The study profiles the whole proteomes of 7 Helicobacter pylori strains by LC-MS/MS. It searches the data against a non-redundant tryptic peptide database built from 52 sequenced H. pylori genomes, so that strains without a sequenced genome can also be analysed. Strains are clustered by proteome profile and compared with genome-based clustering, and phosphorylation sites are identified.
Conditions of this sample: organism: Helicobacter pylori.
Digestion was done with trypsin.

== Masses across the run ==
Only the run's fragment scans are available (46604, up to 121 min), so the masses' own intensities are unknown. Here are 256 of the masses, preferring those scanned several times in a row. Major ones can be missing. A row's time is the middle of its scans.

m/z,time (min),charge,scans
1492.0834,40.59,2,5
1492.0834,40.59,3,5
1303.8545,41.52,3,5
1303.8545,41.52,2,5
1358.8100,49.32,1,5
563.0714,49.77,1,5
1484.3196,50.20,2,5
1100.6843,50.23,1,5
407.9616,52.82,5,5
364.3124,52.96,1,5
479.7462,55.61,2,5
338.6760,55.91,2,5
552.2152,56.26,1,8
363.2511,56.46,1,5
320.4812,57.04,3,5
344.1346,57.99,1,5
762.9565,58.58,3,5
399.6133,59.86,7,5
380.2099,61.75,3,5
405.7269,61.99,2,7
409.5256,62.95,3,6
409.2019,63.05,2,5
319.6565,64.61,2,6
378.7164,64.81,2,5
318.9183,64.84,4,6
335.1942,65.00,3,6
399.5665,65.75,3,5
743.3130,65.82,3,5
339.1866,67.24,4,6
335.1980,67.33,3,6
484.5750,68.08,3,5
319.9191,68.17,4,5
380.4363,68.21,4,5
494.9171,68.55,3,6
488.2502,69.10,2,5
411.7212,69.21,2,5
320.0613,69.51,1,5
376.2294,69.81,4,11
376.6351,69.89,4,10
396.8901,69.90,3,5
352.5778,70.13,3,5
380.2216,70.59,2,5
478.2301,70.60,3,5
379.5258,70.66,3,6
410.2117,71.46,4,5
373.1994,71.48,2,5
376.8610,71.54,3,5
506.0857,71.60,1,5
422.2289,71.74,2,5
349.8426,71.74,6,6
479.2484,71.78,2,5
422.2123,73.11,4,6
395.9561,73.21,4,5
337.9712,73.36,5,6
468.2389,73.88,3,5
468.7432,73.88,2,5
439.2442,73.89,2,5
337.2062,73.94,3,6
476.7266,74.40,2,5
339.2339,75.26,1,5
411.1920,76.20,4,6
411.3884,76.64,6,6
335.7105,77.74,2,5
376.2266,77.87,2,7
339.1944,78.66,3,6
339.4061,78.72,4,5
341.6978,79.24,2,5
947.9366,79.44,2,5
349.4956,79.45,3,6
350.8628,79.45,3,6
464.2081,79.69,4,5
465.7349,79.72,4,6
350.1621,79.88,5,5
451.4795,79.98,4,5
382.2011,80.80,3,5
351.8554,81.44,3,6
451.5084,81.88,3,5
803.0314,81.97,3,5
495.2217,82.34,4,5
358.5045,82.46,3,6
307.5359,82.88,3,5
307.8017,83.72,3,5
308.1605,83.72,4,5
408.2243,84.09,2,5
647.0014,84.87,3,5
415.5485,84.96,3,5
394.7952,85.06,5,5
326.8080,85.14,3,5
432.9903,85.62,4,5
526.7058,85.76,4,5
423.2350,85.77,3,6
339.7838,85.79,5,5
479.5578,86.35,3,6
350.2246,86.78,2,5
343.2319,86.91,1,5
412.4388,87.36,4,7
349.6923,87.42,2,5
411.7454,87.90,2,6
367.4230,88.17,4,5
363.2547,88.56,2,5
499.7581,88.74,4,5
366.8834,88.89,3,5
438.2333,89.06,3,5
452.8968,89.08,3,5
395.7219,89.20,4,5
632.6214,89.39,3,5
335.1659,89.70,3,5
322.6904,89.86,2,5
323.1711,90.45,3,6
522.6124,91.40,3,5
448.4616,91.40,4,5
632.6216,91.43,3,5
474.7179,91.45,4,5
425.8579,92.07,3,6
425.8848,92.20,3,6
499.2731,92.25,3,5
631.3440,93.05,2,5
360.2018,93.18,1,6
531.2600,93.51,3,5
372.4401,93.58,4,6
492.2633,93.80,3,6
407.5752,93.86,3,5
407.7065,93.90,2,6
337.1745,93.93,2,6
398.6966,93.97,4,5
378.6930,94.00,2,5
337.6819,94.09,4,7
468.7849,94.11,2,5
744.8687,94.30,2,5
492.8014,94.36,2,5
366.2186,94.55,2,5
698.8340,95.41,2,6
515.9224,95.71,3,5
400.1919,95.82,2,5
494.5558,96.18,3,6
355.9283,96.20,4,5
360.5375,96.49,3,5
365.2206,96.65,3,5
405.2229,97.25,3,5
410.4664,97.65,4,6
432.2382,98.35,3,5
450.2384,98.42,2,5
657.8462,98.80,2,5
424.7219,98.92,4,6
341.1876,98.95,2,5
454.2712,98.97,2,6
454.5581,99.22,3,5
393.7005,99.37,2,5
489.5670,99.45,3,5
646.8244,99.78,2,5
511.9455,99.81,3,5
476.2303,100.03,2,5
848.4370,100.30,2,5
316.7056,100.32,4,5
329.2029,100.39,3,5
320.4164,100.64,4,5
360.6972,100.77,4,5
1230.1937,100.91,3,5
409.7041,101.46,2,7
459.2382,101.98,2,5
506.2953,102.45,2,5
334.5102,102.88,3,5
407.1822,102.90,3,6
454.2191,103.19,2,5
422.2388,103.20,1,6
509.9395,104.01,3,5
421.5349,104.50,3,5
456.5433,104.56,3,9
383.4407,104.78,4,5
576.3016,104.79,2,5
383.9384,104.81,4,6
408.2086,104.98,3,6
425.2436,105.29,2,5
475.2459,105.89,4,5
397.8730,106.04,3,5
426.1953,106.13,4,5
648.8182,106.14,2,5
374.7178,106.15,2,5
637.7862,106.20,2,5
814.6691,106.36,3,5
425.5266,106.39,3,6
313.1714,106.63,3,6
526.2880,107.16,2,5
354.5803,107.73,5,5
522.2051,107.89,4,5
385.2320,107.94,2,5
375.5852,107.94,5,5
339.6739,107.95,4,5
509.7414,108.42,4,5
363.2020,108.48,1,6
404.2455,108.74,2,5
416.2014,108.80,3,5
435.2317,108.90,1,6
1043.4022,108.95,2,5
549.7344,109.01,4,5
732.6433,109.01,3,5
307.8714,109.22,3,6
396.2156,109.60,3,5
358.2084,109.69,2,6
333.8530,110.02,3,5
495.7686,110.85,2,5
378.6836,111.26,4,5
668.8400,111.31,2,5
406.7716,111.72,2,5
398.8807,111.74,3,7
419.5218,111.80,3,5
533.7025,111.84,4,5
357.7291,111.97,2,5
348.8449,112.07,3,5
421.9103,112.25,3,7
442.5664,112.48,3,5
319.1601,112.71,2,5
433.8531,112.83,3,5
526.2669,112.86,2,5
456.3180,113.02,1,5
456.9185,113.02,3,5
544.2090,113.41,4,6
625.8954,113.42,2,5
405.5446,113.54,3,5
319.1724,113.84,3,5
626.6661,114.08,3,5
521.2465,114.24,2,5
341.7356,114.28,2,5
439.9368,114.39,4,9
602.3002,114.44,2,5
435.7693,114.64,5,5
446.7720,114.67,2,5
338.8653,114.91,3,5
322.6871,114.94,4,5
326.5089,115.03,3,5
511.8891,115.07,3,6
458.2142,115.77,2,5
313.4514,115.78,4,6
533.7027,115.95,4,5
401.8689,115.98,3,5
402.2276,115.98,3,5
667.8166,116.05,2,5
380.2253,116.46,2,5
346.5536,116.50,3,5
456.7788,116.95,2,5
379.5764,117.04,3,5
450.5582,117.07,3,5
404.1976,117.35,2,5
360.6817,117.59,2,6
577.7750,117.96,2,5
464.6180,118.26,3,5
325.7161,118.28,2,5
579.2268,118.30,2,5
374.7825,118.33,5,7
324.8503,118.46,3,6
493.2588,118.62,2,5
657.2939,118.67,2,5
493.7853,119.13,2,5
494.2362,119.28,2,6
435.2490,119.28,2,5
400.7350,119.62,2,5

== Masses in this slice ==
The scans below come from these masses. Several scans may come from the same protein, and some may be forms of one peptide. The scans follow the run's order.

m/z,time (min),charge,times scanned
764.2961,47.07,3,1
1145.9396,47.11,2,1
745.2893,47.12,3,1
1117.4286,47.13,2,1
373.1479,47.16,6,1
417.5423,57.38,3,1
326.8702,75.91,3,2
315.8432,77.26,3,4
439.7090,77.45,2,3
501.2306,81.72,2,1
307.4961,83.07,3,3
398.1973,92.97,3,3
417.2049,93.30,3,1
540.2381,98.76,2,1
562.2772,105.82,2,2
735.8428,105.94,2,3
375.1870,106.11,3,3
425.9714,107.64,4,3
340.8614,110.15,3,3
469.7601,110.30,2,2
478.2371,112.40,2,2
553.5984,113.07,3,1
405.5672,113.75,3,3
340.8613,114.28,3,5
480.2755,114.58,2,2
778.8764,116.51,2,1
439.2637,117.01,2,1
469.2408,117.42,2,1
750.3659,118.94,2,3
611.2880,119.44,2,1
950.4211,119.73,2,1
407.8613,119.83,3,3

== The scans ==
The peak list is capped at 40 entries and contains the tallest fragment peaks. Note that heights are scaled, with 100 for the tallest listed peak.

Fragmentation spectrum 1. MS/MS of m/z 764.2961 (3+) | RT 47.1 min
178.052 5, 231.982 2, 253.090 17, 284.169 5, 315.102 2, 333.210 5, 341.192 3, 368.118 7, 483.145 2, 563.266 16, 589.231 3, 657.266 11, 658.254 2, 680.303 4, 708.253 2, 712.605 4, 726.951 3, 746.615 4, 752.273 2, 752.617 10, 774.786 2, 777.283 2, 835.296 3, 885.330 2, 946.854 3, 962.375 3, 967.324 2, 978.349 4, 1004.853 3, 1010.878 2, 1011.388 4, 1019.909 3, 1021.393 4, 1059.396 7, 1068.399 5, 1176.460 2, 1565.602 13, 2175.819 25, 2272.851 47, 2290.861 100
Peptide call: DHDDKDHDHHDEDH[+57.0215]SDKH
How sure: 0.40
Also possible: DHDDKDHDHHDEDHSDK[+57.0215]H, probability 0.15; DHDDKDHDHHDEDHSD[+57.0215]KH, probability 0.05
The peaks do not settle the modification site.
Ion assignments for the leading candidate: [(284.169, "y2"), (680.303, "y5"), (1176.460, "y9"), (657.266, "y10^2+"), (1565.602, "y12"), (962.375, "y15^2+"), (1019.909, "y16^2+"), (2175.819, "y17"), (253.090, "b2"), (368.118, "b3"), (483.145, "b4"), (978.349, "b8"), (946.854, "b15^2+"), (1068.399, "b17^2+"), (1021.393, "y8-H2O"), (774.786, "y12-NH3^2+"), (1010.878, "y16-H2O^2+"), (1011.388, "y16-NH3^2+"), (708.253, "b6-H2O"), (1059.396, "b17-H2O^2+"), (2290.861, "prec")]

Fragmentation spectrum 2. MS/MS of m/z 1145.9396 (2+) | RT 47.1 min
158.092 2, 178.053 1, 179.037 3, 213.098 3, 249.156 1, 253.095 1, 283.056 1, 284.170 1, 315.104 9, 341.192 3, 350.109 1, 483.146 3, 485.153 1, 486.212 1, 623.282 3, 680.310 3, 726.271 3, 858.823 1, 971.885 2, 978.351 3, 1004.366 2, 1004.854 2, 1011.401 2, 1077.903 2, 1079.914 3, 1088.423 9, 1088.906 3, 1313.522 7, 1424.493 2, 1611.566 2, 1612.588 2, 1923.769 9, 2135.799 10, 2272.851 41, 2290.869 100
Peptide call: DHDDKDHDHHDEDHSDKH[+57.0215]
How sure: 0.40
Also possible: DHDDKDHDHHDEDH[+57.0215]SDKH, probability 0.20; DHDDKDHDHHDEDHSDK[+57.0215]H, probability 0.10
The peaks do not settle the modification site.
Ion assignments for the leading candidate: [(213.098, "y1"), (341.192, "y2"), (680.310, "y5"), (1313.522, "y10"), (1923.769, "y15"), (1088.423, "y17^2+"), (253.095, "b2"), (483.146, "b4"), (726.271, "b6"), (978.351, "b8"), (1611.566, "b13"), (1079.914, "y17-NH3^2+"), (350.109, "b3-H2O"), (2290.869, "prec")]

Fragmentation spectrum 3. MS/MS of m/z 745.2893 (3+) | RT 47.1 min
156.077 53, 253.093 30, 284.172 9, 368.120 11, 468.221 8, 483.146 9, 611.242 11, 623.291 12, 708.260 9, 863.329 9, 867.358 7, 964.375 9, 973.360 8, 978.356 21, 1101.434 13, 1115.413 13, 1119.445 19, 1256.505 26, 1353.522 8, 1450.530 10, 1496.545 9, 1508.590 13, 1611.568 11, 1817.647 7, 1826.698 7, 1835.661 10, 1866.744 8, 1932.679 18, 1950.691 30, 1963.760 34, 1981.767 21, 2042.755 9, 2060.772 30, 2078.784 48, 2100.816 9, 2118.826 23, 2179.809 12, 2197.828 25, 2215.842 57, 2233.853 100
Peptide call: DHDDKDHDHHDEDHSDKH
How sure: 0.99
Ion assignments: [(156.077, "y1"), (284.172, "y2"), (623.291, "y5"), (867.358, "y7"), (1119.445, "y9"), (1256.505, "y10"), (1508.590, "y12"), (1866.744, "y15"), (1981.767, "y16"), (2118.826, "y17"), (253.093, "b2"), (368.120, "b3"), (483.146, "b4"), (611.242, "b5"), (863.329, "b7"), (978.356, "b8"), (1115.413, "b9"), (1496.545, "b12"), (1611.568, "b13"), (1835.661, "b15"), (1950.691, "b16"), (2078.784, "b17"), (468.221, "y4-H2O"), (964.375, "y8-H2O"), (1101.434, "y9-H2O"), (1353.522, "y11-H2O"), (1963.760, "y16-H2O"), (2100.816, "y17-H2O"), (708.260, "b6-H2O"), (1817.647, "b15-H2O"), (1932.679, "b16-H2O"), (2060.772, "b17-H2O"), (2233.853, "prec")]

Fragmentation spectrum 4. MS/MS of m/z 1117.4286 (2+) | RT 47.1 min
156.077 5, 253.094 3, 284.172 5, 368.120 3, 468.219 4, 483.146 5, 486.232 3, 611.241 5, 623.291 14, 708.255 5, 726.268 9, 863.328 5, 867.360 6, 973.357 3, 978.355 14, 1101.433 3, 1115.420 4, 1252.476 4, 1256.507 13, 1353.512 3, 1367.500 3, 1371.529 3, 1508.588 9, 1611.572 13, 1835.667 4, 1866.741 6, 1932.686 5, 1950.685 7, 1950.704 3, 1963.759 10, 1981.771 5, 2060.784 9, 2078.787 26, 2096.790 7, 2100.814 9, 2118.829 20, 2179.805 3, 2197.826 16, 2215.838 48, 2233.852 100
The same neutral mass as scan 3, in a different charge state and at about the same time. The peaks in common include scan 3's y2, y5, y7, y10, y12, y15, y16 and y17.
Peptide call: DHDDKDHDHHDEDHSDKH
How sure: 0.99
Ion assignments: [(156.077, "y1"), (284.172, "y2"), (486.232, "y4"), (623.291, "y5"), (867.360, "y7"), (1256.507, "y10"), (1371.529, "y11"), (1508.588, "y12"), (1866.741, "y15"), (1981.771, "y16"), (2118.829, "y17"), (253.094, "b2"), (368.120, "b3"), (483.146, "b4"), (611.241, "b5"), (726.268, "b6"), (863.328, "b7"), (978.355, "b8"), (1115.420, "b9"), (1252.476, "b10"), (1367.500, "b11"), (1611.572, "b13"), (1835.667, "b15"), (1950.685, "b16"), (2078.787, "b17"), (468.219, "y4-H2O"), (1101.433, "y9-H2O"), (1353.512, "y11-H2O"), (1963.759, "y16-H2O"), (2100.814, "y17-H2O"), (708.255, "b6-H2O"), (1932.686, "b16-H2O"), (2060.784, "b17-H2O"), (2233.852, "prec")]

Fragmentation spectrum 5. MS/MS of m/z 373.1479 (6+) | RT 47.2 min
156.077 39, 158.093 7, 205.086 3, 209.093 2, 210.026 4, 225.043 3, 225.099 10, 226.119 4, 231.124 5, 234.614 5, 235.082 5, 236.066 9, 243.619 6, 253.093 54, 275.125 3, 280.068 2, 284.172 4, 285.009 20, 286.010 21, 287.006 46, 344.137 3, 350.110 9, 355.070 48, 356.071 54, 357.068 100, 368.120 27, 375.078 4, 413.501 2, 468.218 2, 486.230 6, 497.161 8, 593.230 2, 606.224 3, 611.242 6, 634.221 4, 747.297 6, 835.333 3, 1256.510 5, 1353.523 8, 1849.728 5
Same neutral mass as scan 4, at another charge and at about the same time. The peaks in common include that scan's b2, b3, b5, y1, y2, y4 and y10.
Peptide call: DHDDKDHDHHDEDHSDKH
How sure: 0.90
Ion assignments: [(156.077, "y1"), (284.172, "y2"), (486.230, "y4"), (243.619, "y4^2+"), (1256.510, "y10"), (253.093, "b2"), (368.120, "b3"), (611.242, "b5"), (468.218, "y4-H2O"), (234.614, "y4-H2O^2+"), (1353.523, "y11-H2O"), (1849.728, "y15-NH3"), (235.082, "b2-H2O"), (350.110, "b3-H2O"), (593.230, "b5-H2O"), (225.099, "a2"), (497.161, "int(HDED)")]

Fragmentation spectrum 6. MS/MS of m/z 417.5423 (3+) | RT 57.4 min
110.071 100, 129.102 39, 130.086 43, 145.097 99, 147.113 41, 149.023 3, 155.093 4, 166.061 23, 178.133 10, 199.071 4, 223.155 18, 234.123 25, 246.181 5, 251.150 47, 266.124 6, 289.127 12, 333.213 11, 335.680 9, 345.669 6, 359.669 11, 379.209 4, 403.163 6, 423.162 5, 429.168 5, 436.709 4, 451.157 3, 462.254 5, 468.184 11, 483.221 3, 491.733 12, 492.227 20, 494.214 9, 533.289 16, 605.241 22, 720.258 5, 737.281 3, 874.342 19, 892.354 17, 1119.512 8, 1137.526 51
Peptide call: LHQSDHAESVK
How sure: 0.99
Ion assignments: [(147.113, "y1"), (246.181, "y2"), (333.213, "y3"), (462.254, "y4"), (533.289, "y5"), (335.680, "y6^2+"), (436.709, "y8^2+"), (1137.526, "y10"), (251.150, "b2"), (379.209, "b3"), (359.669, "b6^2+"), (129.102, "y1-H2O"), (130.086, "y1-NH3"), (491.733, "y9-H2O^2+"), (492.227, "y9-NH3^2+"), (1119.512, "y10-H2O"), (494.214, "b9-H2O^2+"), (223.155, "a2"), (266.124, "int(HQ)"), (468.184, "int(HQSD)"), (110.071, "Imm-H")]

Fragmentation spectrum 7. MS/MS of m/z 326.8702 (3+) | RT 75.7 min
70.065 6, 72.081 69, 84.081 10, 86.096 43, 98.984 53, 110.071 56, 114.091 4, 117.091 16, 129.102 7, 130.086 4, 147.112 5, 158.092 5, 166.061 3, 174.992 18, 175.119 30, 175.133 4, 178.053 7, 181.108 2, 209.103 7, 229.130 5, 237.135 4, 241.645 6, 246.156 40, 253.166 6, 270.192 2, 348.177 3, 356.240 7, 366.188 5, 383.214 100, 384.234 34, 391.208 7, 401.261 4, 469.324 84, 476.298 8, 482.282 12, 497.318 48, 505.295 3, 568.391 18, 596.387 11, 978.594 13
Peptide call: LRGGIVHAR
How sure: 0.99
Ion assignments: [(175.119, "y1"), (246.156, "y2"), (383.214, "y3"), (482.282, "y4"), (241.645, "y4^2+"), (270.192, "b2"), (384.234, "b4"), (497.318, "b5"), (596.387, "b6"), (158.092, "y1-NH3"), (229.130, "y2-NH3"), (366.188, "y3-NH3"), (253.166, "b2-NH3"), (356.240, "a4"), (469.324, "a5"), (568.391, "a6"), (978.594, "prec"), (181.108, "int(HA-CO)"), (209.103, "int(HA)"), (237.135, "int(VH)"), (72.081, "Imm-V"), (86.096, "Imm-L/I"), (110.071, "Imm-H")]

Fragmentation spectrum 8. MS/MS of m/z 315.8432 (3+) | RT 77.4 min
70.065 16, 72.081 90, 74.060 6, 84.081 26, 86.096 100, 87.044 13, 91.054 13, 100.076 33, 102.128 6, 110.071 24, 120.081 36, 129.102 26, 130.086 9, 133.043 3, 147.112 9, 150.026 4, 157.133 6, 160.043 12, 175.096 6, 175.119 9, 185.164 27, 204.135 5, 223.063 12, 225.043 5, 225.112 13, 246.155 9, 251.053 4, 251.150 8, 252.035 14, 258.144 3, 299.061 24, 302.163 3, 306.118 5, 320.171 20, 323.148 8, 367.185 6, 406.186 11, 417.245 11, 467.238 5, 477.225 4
Peptide call: VIANHYTK
How sure: 0.70
Ion assignments: [(147.112, "y1"), (74.060, "y1^2+"), (367.185, "y6^2+"), (129.102, "y1-H2O"), (130.086, "y1-NH3"), (323.148, "y5-NH3^2+"), (185.164, "a2"), (72.081, "Imm-V"), (84.081, "Imm-K-NH3"), (86.096, "Imm-L/I"), (110.071, "Imm-H")]

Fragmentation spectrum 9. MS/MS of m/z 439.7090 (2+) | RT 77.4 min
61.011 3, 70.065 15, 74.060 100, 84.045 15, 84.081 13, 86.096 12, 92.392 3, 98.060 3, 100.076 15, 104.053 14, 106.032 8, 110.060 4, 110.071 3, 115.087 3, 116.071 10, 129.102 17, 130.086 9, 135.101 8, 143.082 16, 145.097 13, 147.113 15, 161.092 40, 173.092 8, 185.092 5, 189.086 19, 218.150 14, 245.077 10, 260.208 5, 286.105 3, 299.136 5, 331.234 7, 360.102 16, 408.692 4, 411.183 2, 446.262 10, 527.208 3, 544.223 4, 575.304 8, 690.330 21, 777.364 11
Peptide call: TSDEDLAK
How sure: 0.99
Ion assignments: [(147.113, "y1"), (218.150, "y2"), (331.234, "y3"), (446.262, "y4"), (575.304, "y5"), (690.330, "y6"), (777.364, "y7"), (189.086, "b2"), (129.102, "y1-H2O"), (130.086, "y1-NH3"), (286.105, "b3-H2O"), (74.060, "a1"), (161.092, "a2"), (245.077, "int(DE)"), (360.102, "int(DED)"), (84.045, "Imm-E-H2O"), (84.081, "Imm-K-NH3"), (86.096, "Imm-L/I")]

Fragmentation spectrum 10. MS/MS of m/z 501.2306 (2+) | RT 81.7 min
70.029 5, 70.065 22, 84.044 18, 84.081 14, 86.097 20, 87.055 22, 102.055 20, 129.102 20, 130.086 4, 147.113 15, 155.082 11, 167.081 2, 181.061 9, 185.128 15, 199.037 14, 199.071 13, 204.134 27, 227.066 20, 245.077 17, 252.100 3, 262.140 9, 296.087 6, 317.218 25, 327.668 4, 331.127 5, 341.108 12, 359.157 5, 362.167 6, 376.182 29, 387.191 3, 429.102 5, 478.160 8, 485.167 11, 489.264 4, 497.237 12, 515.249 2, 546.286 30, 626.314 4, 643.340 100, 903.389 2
Peptide call: EDNPGINDK
How sure: 0.99
Ion assignments: [(147.113, "y1"), (262.140, "y2"), (376.182, "y3"), (489.264, "y4"), (546.286, "y5"), (643.340, "y6"), (245.077, "b2"), (129.102, "y1-H2O"), (130.086, "y1-NH3"), (359.157, "y3-NH3"), (626.314, "y6-NH3"), (227.066, "b2-H2O"), (341.108, "b3-H2O"), (102.055, "a1"), (331.127, "a3"), (155.082, "int(PG)"), (497.237, "int(PGIND)"), (70.065, "Imm-P"), (84.044, "Imm-E-H2O"), (84.081, "Imm-K-NH3"), (86.097, "Imm-L/I"), (87.055, "Imm-N")]

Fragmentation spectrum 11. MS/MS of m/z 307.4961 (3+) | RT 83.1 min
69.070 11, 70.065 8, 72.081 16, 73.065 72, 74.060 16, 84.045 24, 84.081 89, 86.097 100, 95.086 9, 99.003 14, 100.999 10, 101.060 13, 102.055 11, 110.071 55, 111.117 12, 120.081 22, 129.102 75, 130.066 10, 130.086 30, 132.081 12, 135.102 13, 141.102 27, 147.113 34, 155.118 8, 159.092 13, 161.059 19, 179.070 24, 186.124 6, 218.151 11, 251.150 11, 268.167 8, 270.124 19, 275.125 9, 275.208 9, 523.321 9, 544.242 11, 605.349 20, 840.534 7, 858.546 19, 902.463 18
Peptide call: EWHHLAK
How sure: 0.85
Ion assignments: [(147.113, "y1"), (74.060, "y1^2+"), (218.151, "y2"), (605.349, "y5"), (129.102, "y1-H2O"), (130.086, "y1-NH3"), (102.055, "a1"), (84.045, "Imm-E-H2O"), (84.081, "Imm-K-NH3"), (86.097, "Imm-L/I"), (110.071, "Imm-H"), (159.092, "Imm-W")]

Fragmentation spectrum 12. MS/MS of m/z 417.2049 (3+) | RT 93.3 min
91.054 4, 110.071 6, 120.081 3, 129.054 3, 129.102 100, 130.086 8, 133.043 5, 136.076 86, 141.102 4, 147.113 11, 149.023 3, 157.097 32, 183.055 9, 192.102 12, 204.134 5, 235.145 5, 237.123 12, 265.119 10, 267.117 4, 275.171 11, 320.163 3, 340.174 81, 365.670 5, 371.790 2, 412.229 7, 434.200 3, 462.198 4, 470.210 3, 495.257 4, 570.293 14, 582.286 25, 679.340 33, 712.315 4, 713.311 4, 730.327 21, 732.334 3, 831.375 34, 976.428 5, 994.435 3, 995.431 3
Peptide call: VGVYTC[+57.0215]GTH[+57.0215]AK
How sure: 0.40
Ion assignments: [(147.113, "y1"), (412.229, "y3"), (570.293, "y5"), (730.327, "y6"), (365.670, "y6^2+"), (831.375, "y7"), (994.435, "y8"), (157.097, "b2"), (130.086, "y1-NH3"), (712.315, "y6-H2O"), (713.311, "y6-NH3"), (976.428, "y8-H2O"), (129.102, "a2"), (237.123, "int(YT-CO)"), (265.119, "int(YT)"), (110.071, "Imm-H"), (133.043, "Imm-C(cam)"), (136.076, "Imm-Y"), (995.431, "y8 13C")]

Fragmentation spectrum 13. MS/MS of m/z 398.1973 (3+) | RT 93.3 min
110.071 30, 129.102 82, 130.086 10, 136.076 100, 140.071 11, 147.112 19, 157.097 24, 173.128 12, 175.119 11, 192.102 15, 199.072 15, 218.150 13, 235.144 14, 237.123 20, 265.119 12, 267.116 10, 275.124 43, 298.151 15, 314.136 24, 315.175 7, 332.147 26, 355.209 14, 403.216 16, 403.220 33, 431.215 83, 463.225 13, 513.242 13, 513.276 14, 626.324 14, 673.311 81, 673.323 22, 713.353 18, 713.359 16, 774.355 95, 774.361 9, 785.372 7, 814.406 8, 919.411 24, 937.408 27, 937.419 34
Peptide call: VGVYTC[+57.0215]GTHAK
How sure: 0.99
Ion assignments: [(147.112, "y1"), (218.150, "y2"), (355.209, "y3"), (513.276, "y5"), (673.311, "y6"), (774.355, "y7"), (937.419, "y8"), (157.097, "b2"), (130.086, "y1-NH3"), (919.411, "y8-H2O"), (129.102, "a2"), (237.123, "int(YT-CO)"), (265.119, "int(YT)"), (110.071, "Imm-H"), (136.076, "Imm-Y")]

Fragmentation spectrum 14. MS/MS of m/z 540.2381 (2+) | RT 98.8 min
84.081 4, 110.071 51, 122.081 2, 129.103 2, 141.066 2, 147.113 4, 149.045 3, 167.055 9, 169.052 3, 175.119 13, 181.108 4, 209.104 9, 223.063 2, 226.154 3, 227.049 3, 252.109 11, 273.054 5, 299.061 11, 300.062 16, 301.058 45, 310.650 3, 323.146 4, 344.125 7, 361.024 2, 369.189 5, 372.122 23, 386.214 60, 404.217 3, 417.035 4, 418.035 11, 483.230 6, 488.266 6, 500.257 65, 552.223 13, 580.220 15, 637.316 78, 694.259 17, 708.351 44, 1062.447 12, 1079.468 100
Peptide call: C[+39.9949]EVAHNPNR
How sure: 0.75
Ion assignments: [(175.119, "y1"), (386.214, "y3"), (500.257, "y4"), (637.316, "y5"), (708.351, "y6"), (404.217, "y7^2+"), (273.054, "b2"), (372.122, "b3"), (580.220, "b5"), (694.259, "b6"), (369.189, "y3-NH3"), (483.230, "y4-NH3"), (310.650, "y5-NH3^2+"), (344.125, "a3"), (552.223, "a5"), (1079.468, "prec"), (181.108, "int(AH-CO)"), (209.104, "int(AH)"), (252.109, "int(HN)"), (323.146, "int(AHN)"), (110.071, "Imm-H")]

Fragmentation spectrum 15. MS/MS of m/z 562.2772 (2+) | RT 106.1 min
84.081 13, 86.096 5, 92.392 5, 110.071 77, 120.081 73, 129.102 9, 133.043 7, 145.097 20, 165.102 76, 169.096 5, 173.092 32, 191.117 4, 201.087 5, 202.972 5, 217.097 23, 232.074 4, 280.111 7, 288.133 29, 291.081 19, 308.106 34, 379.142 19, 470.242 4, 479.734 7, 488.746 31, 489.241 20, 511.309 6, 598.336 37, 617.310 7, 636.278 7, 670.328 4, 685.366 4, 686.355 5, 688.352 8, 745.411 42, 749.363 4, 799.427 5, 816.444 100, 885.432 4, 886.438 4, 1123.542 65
Peptide call: FC[+57.0215]AFSAHRK
How sure: 0.99
Ion assignments: [(511.309, "y4"), (598.336, "y5"), (745.411, "y6"), (816.444, "y7"), (488.746, "y8^2+"), (308.106, "b2"), (379.142, "b3"), (129.102, "y1-H2O"), (799.427, "y7-NH3"), (479.734, "y8-H2O^2+"), (280.111, "a2"), (1123.542, "prec"), (232.074, "int(C[+57.0215]A)"), (84.081, "Imm-K-NH3"), (110.071, "Imm-H"), (120.081, "Imm-F"), (133.043, "Imm-C(cam)")]

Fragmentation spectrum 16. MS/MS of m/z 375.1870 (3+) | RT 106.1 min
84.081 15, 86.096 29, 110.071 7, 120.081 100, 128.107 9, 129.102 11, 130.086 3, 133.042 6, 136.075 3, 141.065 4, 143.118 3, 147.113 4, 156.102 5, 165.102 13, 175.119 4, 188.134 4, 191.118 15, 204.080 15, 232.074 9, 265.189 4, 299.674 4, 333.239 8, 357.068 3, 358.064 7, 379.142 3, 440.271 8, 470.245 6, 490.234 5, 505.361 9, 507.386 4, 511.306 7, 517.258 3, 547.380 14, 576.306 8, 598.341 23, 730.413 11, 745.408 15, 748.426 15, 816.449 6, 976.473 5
The same neutral mass as scan 15, in a different charge state and at about the same time. The peaks in common include that scan's b3, y4, y5, y6 and y7.
Peptide call: FC[+57.0215]AFSAHRK
How sure: 0.99
Ion assignments: [(147.113, "y1"), (440.271, "y3"), (511.306, "y4"), (598.341, "y5"), (299.674, "y5^2+"), (745.408, "y6"), (816.449, "y7"), (976.473, "y8"), (379.142, "b3"), (129.102, "y1-H2O"), (130.086, "y1-NH3"), (204.080, "int(C[+57.0215]A-CO)"), (232.074, "int(C[+57.0215]A)"), (84.081, "Imm-K-NH3"), (110.071, "Imm-H"), (120.081, "Imm-F"), (133.042, "Imm-C(cam)")]

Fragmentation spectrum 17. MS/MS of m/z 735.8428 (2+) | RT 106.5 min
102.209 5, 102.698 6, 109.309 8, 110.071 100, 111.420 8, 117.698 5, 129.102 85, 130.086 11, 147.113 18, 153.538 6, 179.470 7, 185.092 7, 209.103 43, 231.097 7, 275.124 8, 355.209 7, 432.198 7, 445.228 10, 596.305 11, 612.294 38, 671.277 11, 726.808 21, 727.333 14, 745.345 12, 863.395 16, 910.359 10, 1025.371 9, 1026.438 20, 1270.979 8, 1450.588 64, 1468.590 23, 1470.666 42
Peptide call: ETITYHNPC[+57.0215]HAK
How sure: 0.99
Ion assignments: [(147.113, "y1"), (355.209, "y3"), (612.294, "y5"), (863.395, "y7"), (432.198, "y7^2+"), (1026.438, "y8"), (231.097, "b2"), (445.228, "b4"), (745.345, "b6"), (129.102, "y1-H2O"), (130.086, "y1-NH3"), (727.333, "prec-NH3^2+"), (209.103, "int(HA)"), (110.071, "Imm-H")]

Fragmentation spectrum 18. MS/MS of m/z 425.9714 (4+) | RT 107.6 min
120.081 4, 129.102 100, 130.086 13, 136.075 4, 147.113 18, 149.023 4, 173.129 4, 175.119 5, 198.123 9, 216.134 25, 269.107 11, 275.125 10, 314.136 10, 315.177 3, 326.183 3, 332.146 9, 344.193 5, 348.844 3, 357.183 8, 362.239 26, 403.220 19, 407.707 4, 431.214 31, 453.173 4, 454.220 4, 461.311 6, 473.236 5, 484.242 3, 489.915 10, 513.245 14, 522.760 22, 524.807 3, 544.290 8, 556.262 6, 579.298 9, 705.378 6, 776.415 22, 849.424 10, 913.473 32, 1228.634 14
Peptide call: SKQEALMHADEVSKK
How sure: 0.99
Ion assignments: [(147.113, "y1"), (362.239, "y3"), (461.311, "y4"), (705.378, "y6"), (776.415, "y7"), (913.473, "y8"), (522.760, "y9^2+"), (348.844, "y9^3+"), (579.298, "y10^2+"), (1228.634, "y11"), (216.134, "b2"), (344.193, "b3"), (473.236, "b4"), (556.262, "b10^2+"), (129.102, "y1-H2O"), (130.086, "y1-NH3"), (198.123, "b2-H2O"), (326.183, "b3-H2O"), (269.107, "int(MH)"), (453.173, "int(HADE)")]

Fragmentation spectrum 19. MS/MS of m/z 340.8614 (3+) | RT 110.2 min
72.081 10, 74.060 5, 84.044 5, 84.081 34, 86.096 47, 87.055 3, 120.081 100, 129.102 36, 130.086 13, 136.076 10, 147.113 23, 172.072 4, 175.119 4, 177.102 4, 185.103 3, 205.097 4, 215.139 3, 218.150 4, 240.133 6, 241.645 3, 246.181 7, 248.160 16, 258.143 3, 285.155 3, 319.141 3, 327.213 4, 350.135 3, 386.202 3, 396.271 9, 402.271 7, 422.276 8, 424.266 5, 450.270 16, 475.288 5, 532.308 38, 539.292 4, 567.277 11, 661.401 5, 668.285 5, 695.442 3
Peptide call: RIGPDLH[+57.0215]R
How sure: 0.40
Ion assignments: [(175.119, "y1"), (185.103, "y2^2+"), (241.645, "y3^2+"), (327.213, "b3"), (424.266, "b4"), (539.292, "b5"), (396.271, "a4"), (86.096, "Imm-L/I")]

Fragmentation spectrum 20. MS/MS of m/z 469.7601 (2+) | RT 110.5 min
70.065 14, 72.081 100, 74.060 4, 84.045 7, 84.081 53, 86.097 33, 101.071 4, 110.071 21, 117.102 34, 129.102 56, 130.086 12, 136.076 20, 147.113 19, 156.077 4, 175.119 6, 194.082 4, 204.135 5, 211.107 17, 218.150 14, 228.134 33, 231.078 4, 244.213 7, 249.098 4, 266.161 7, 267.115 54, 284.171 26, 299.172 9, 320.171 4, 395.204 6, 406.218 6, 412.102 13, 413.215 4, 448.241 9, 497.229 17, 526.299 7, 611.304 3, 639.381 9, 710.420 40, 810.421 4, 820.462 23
Peptide call: KAAGMYLGK
How sure: 0.90
Ion assignments: [(147.113, "y1"), (204.135, "y2"), (810.421, "y8"), (129.102, "y1-H2O"), (130.086, "y1-NH3"), (84.081, "Imm-K-NH3"), (86.097, "Imm-L/I"), (136.076, "Imm-Y")]

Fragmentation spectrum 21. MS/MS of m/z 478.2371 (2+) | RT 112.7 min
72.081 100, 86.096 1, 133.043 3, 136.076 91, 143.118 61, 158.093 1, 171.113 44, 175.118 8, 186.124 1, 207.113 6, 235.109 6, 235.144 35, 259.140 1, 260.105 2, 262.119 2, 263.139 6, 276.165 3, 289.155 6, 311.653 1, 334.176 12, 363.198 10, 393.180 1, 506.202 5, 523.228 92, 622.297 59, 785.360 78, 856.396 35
Peptide call: VAYVC[+57.0215]STR
How sure: 0.99
Ion assignments: [(175.118, "y1"), (276.165, "y2"), (363.198, "y3"), (523.228, "y4"), (262.119, "y4^2+"), (622.297, "y5"), (311.653, "y5^2+"), (785.360, "y6"), (393.180, "y6^2+"), (856.396, "y7"), (171.113, "b2"), (334.176, "b3"), (158.093, "y1-NH3"), (259.140, "y2-NH3"), (506.202, "y4-NH3"), (143.118, "a2"), (207.113, "int(AY-CO)"), (235.109, "int(AY)"), (235.144, "int(YV-CO)"), (260.105, "int(VC[+57.0215])"), (263.139, "int(YV)"), (72.081, "Imm-V"), (133.043, "Imm-C(cam)"), (136.076, "Imm-Y")]

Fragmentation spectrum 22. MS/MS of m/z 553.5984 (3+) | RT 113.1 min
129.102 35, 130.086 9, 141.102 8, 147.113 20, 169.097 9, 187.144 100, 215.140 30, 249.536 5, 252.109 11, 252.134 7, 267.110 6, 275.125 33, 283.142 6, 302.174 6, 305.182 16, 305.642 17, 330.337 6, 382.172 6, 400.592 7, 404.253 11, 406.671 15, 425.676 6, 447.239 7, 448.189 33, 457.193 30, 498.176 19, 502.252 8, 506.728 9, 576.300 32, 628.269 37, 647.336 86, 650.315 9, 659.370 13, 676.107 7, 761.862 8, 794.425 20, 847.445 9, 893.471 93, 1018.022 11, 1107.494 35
Peptide call: HNMDK[+57.0215]ETVAGDVSAK
How sure: 0.55
Also possible: HNMDKE[+57.0215]TVAGDVSAK, probability 0.15
The peaks do not settle the modification site.
Ion assignments for the leading candidate: [(147.113, "y1"), (305.182, "y3"), (404.253, "y4"), (576.300, "y6"), (647.336, "y7"), (847.445, "y9"), (252.109, "b2"), (498.176, "b4"), (406.671, "b6^2+"), (457.193, "b7^2+"), (506.728, "b8^2+"), (628.269, "b11^2+"), (129.102, "y1-H2O"), (130.086, "y1-NH3"), (502.252, "y5-NH3"), (448.189, "b7-H2O^2+")]

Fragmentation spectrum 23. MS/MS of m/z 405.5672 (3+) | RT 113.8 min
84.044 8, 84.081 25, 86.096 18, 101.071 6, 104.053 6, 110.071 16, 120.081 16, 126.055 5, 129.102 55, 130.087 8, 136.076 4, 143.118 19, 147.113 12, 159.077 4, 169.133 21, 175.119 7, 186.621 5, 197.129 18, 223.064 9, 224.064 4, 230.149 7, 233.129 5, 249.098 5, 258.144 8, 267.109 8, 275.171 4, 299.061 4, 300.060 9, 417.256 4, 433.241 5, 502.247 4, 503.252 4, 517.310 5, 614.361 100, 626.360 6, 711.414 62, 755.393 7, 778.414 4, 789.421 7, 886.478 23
Peptide call: TKVPYTHLQK
How sure: 0.99
Ion assignments: [(147.113, "y1"), (275.171, "y2"), (626.360, "y5"), (789.421, "y6"), (886.478, "y7"), (230.149, "b2"), (129.102, "y1-H2O"), (130.087, "y1-NH3"), (258.144, "y2-NH3"), (84.044, "Imm-Q-NH3"), (84.081, "Imm-K-NH3"), (86.096, "Imm-L/I"), (101.071, "Imm-Q"), (110.071, "Imm-H"), (136.076, "Imm-Y")]

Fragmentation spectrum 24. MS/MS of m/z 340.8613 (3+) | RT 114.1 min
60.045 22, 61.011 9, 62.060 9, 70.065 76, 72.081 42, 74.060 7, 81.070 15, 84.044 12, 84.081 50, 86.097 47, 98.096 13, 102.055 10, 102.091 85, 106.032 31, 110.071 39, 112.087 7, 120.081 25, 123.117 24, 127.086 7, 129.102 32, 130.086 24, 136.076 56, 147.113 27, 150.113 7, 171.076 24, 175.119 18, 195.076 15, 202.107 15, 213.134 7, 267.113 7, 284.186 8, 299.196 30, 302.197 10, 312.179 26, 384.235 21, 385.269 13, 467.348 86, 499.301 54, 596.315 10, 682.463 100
Peptide call: [+57.0215]-RIGPDLHR
How sure: 0.40
Ion assignments: [(175.119, "y1"), (312.179, "y2"), (213.134, "y3^2+"), (384.235, "b3"), (596.315, "b5"), (70.065, "Imm-P"), (86.097, "Imm-L/I"), (110.071, "Imm-H"), (112.087, "Imm-R-NH3")]

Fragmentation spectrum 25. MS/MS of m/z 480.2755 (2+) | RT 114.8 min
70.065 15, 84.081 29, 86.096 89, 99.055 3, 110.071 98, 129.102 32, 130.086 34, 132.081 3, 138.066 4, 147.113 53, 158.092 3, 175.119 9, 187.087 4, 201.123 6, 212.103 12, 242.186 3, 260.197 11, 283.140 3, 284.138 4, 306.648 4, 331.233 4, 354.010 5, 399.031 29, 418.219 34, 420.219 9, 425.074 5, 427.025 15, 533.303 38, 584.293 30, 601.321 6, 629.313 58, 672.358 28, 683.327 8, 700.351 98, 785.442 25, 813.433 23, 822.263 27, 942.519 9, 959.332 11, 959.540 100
Peptide call: RFNPNAIK
How sure: 0.98
Ion assignments: [(147.113, "y1"), (260.197, "y2"), (331.233, "y3"), (418.219, "b3"), (629.313, "b5"), (700.351, "b6"), (813.433, "b7"), (129.102, "y1-H2O"), (130.086, "y1-NH3"), (242.186, "y2-H2O"), (306.648, "b5-NH3^2+"), (683.327, "b6-NH3"), (601.321, "a5"), (672.358, "a6"), (785.442, "a7"), (959.540, "prec"), (212.103, "int(NP)"), (283.140, "int(PNA)"), (70.065, "Imm-P"), (84.081, "Imm-K-NH3"), (86.096, "Imm-L/I")]

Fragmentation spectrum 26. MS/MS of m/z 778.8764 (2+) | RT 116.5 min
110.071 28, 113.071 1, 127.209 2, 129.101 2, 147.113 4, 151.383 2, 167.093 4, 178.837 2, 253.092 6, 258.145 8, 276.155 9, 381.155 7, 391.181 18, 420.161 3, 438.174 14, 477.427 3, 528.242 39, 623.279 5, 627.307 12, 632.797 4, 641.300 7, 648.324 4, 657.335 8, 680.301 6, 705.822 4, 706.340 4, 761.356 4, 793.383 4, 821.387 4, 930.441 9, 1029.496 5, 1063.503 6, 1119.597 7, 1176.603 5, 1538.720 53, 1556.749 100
Peptide call: ENHLEIH[+57.0215]VHDEK
How sure: 0.60
Also possible: ENH[+57.0215]LEIHVHDEK, probability 0.05
The peaks do not settle the modification site.
Ion assignments for the leading candidate: [(147.113, "y1"), (276.155, "y2"), (391.181, "y3"), (528.242, "y4"), (627.307, "y5"), (821.387, "y6"), (1063.503, "y8"), (1176.603, "y9"), (657.335, "y10^2+"), (381.155, "b3"), (623.279, "b5"), (930.441, "b7"), (1029.496, "b8"), (641.300, "b10^2+"), (705.822, "b11^2+"), (129.101, "y1-H2O"), (258.145, "y2-H2O"), (648.324, "y10-H2O^2+"), (632.797, "b10-NH3^2+"), (1556.749, "prec"), (253.092, "int(HD)"), (110.071, "Imm-H")]

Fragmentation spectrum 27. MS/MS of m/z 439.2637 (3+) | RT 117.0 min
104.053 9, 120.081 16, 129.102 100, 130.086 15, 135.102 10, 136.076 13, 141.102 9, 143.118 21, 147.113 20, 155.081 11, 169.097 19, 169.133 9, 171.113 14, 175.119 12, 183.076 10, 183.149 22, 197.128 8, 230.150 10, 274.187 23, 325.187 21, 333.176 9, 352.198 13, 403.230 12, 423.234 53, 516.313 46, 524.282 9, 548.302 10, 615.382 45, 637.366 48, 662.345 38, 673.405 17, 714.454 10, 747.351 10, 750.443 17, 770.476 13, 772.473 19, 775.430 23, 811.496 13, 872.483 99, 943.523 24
Peptide call: KM[+15.9949]TKPVVIEVR
How sure: 0.99
Ion assignments: [(175.119, "y1"), (274.187, "y2"), (403.230, "y3"), (516.313, "y4"), (615.382, "y5"), (714.454, "y6"), (811.496, "y7"), (104.053, "Imm-M")]
Likely co-fragmented peptide: QAGLAPLNSKGEK/3 at m/z 438.25, with y1 147.113, y3 333.176, y5 548.302, y6 662.345, y7 775.430, y8 872.483, y9 943.523

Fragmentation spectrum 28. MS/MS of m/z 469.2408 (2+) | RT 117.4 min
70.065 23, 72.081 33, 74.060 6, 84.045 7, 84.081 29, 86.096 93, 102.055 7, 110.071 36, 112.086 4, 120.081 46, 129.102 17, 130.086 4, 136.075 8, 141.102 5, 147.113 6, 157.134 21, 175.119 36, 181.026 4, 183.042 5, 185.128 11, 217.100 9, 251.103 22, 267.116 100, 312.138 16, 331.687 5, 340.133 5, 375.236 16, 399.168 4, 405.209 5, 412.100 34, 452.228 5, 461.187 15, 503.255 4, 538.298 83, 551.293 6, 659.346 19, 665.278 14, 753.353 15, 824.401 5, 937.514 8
Peptide call: IASDVYNR
How sure: 0.85
Ion assignments: [(175.119, "y1"), (452.228, "y3"), (551.293, "y4"), (753.353, "y6"), (185.128, "b2"), (157.134, "a2"), (72.081, "Imm-V"), (86.096, "Imm-L/I"), (112.086, "Imm-R-NH3"), (136.075, "Imm-Y")]

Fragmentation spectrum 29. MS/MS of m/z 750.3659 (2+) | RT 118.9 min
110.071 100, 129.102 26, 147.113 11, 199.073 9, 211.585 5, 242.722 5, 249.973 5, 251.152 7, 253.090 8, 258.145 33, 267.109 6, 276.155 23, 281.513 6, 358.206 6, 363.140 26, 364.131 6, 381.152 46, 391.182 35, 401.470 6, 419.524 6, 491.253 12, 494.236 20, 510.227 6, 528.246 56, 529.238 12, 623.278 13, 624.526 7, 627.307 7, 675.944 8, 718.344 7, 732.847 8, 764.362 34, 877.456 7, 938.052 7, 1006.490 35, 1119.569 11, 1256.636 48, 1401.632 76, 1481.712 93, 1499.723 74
Peptide call: ENHLEIHVHDEK
How sure: 0.99
Ion assignments: [(147.113, "y1"), (276.155, "y2"), (391.182, "y3"), (528.246, "y4"), (627.307, "y5"), (764.362, "y6"), (877.456, "y7"), (1006.490, "y8"), (1119.569, "y9"), (1256.636, "y10"), (381.152, "b3"), (494.236, "b4"), (623.278, "b5"), (129.102, "y1-H2O"), (258.145, "y2-H2O"), (510.227, "y4-H2O"), (363.140, "b3-H2O"), (364.131, "b3-NH3"), (718.344, "b6-H2O"), (1499.723, "prec"), (251.152, "int(HL)"), (253.090, "int(HD)"), (110.071, "Imm-H")]

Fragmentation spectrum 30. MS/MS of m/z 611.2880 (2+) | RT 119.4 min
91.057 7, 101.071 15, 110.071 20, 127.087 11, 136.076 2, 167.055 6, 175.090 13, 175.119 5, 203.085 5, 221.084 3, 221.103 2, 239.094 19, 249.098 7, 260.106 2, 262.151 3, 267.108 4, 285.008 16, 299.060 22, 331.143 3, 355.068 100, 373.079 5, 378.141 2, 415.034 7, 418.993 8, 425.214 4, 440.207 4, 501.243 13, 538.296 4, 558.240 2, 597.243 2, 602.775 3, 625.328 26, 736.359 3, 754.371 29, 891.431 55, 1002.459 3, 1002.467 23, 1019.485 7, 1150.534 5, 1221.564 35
Peptide call: AMQHESLYSR
How sure: 0.99
Ion assignments: [(175.119, "y1"), (262.151, "y2"), (425.214, "y3"), (538.296, "y4"), (625.328, "y5"), (754.371, "y6"), (891.431, "y7"), (1019.485, "y8"), (1150.534, "y9"), (203.085, "b2"), (331.143, "b3"), (597.243, "b5"), (736.359, "y6-H2O"), (1002.467, "y8-NH3"), (501.243, "y8-H2O^2+"), (175.090, "a2"), (602.775, "prec-NH3^2+"), (1221.564, "prec"), (249.098, "int(HE-H2O)"), (260.106, "int(MQ)"), (267.108, "int(HE)"), (101.071, "Imm-Q"), (110.071, "Imm-H"), (136.076, "Imm-Y")]

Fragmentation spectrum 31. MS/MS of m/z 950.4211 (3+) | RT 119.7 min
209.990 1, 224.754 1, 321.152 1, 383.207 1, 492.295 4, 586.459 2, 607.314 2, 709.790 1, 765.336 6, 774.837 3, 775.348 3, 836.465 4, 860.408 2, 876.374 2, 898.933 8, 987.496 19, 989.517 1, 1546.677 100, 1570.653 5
Peptide call: unidentified

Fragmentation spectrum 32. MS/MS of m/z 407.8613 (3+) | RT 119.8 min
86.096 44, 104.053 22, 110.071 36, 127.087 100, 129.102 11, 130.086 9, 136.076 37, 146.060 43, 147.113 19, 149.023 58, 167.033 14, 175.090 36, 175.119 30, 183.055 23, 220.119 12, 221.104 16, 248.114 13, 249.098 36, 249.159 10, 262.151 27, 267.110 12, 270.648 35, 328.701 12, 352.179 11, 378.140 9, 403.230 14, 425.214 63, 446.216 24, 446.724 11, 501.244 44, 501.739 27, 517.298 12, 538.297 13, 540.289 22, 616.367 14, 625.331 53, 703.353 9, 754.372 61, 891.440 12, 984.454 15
The same neutral mass as scan 30, at another charge and at about the same time. The peaks in common include that scan's y1, y2, y3, y4, y5 and y6.
Peptide call: AMQHESLYSR
How sure: 0.99
Ion assignments: [(175.119, "y1"), (262.151, "y2"), (425.214, "y3"), (538.297, "y4"), (625.331, "y5"), (754.372, "y6"), (446.216, "y7^2+"), (501.244, "y8-H2O^2+"), (501.739, "y8-NH3^2+"), (175.090, "a2"), (249.098, "int(HE-H2O)"), (267.110, "int(HE)"), (86.096, "Imm-L/I"), (104.053, "Imm-M"), (110.071, "Imm-H"), (136.076, "Imm-Y")]

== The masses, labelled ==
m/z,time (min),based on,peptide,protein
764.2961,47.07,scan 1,DHDDKDHDHHDEDH[+57.0215]SDKH (only a guess),"DUF1104 domain-containing protein (A0A7K1P0Q4), if the peptide is right"
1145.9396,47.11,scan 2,DHDDKDHDHHDEDHSDKH[+57.0215] (only a guess),"DUF1104 domain-containing protein (A0A7K1P0Q4), if the peptide is right"
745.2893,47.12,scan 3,DHDDKDHDHHDEDHSDKH,DUF1104 domain-containing protein (A0A7K1P0Q4)
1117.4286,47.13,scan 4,DHDDKDHDHHDEDHSDKH,DUF1104 domain-containing protein (A0A7K1P0Q4)
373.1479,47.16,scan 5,DHDDKDHDHHDEDHSDKH,DUF1104 domain-containing protein (A0A7K1P0Q4)
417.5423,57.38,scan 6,LHQSDHAESVK,a variant or close relative of msrAB
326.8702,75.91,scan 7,LRGGIVHAR,Acetone carboxylase subunit alpha (A0A0B2EK84)
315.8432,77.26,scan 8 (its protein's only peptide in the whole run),VIANHYTK (uncertain),"ATP F0F1 synthase subunit delta (A0ABD6QZ29), if the peptide is right (rests on one peptide)"
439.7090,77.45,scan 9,TSDEDLAK,DUF1104 domain-containing protein (A0A7K1P0Q4)
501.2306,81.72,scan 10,EDNPGINDK,Acetone carboxylase subunit alpha (A0A0B2EK84)
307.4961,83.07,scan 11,EWHHLAK,Peptide ABC transporter ATP-binding protein (A0AB36S3B3)
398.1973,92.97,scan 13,VGVYTC[+57.0215]GTHAK,a variant or close relative of pepA
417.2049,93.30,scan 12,VGVYTC[+57.0215]GTH[+57.0215]AK (only a guess),"a variant or close relative of pepA, if the peptide is right"
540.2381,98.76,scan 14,C[+39.9949]EVAHNPNR (uncertain),"a variant or close relative of ppiA, if the peptide is right"
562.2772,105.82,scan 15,FC[+57.0215]AFSAHRK,Aminodeoxyfutalosine synthase (A0AAD1G3H0)
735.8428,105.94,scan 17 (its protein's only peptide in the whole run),ETITYHNPC[+57.0215]HAK,Glycolate oxidase iron-sulfur subunit (A0A238GV58) (rests on one peptide)
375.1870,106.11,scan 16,FC[+57.0215]AFSAHRK,Aminodeoxyfutalosine synthase (A0AAD1G3H0)
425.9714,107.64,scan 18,SKQEALMHADEVSKK,SPOR domain-containing protein (A0A7K1NY59)
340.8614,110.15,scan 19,RIGPDLH[+57.0215]R (only a guess),"ccoO, if the peptide is right"
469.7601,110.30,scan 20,KAAGMYLGK,nifU
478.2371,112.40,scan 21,VAYVC[+57.0215]STR,vdlD
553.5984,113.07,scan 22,HNMDK[+57.0215]ETVAGDVSAK (uncertain),"a variant or close relative of Outer membrane protein Omp18 (A0A2T6R3Y4), if the peptide is right"
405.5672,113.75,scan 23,TKVPYTHLQK,trpD
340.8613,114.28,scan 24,[+57.0215]-RIGPDLHR (only a guess),"ccoO, if the peptide is right"
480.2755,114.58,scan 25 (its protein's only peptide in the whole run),RFNPNAIK,Cell division protein FstI (A0A1Q9JAI1) (rests on one peptide)
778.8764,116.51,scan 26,ENHLEIH[+57.0215]VHDEK (uncertain),"pepA, if the peptide is right"
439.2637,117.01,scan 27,KM[+15.9949]TKPVVIEVR,a variant or close relative of SPOR domain-containing protein (A0A7K1NY59)
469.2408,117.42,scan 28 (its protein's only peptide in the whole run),IASDVYNR,Uncharacterized protein (A0A1A9HAS9) (rests on one peptide)
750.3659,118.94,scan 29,ENHLEIHVHDEK,pepA
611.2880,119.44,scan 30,AMQHESLYSR,ureF
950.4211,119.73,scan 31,unknown,-
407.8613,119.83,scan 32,AMQHESLYSR,ureF

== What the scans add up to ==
- Scans 3, 4, 5 and 9: 2 peptides of DUF1104 domain-containing protein (F7218_05370, A0A7K1P0Q4). These scans cover residues 26-33 and 139-156 of its 156 residues. Scans 1 and 2 may belong here too.
- Scans 7 and 10: 2 peptides of Acetone carboxylase subunit alpha (B0X69_01210, A0A0B2EK84). These scans cover residues 51-59 and 115-123 of its 765 residues.
- Scans 13 and 29: 2 peptides of Cytosol aminopeptidase (pepA, O25294) or of its close relatives. Scans 12 and 26 may belong here too.
- Scans 18 and 27: 2 peptides of SPOR domain-containing protein (F7218_00255, A0A7K1NY59) or of its close relatives.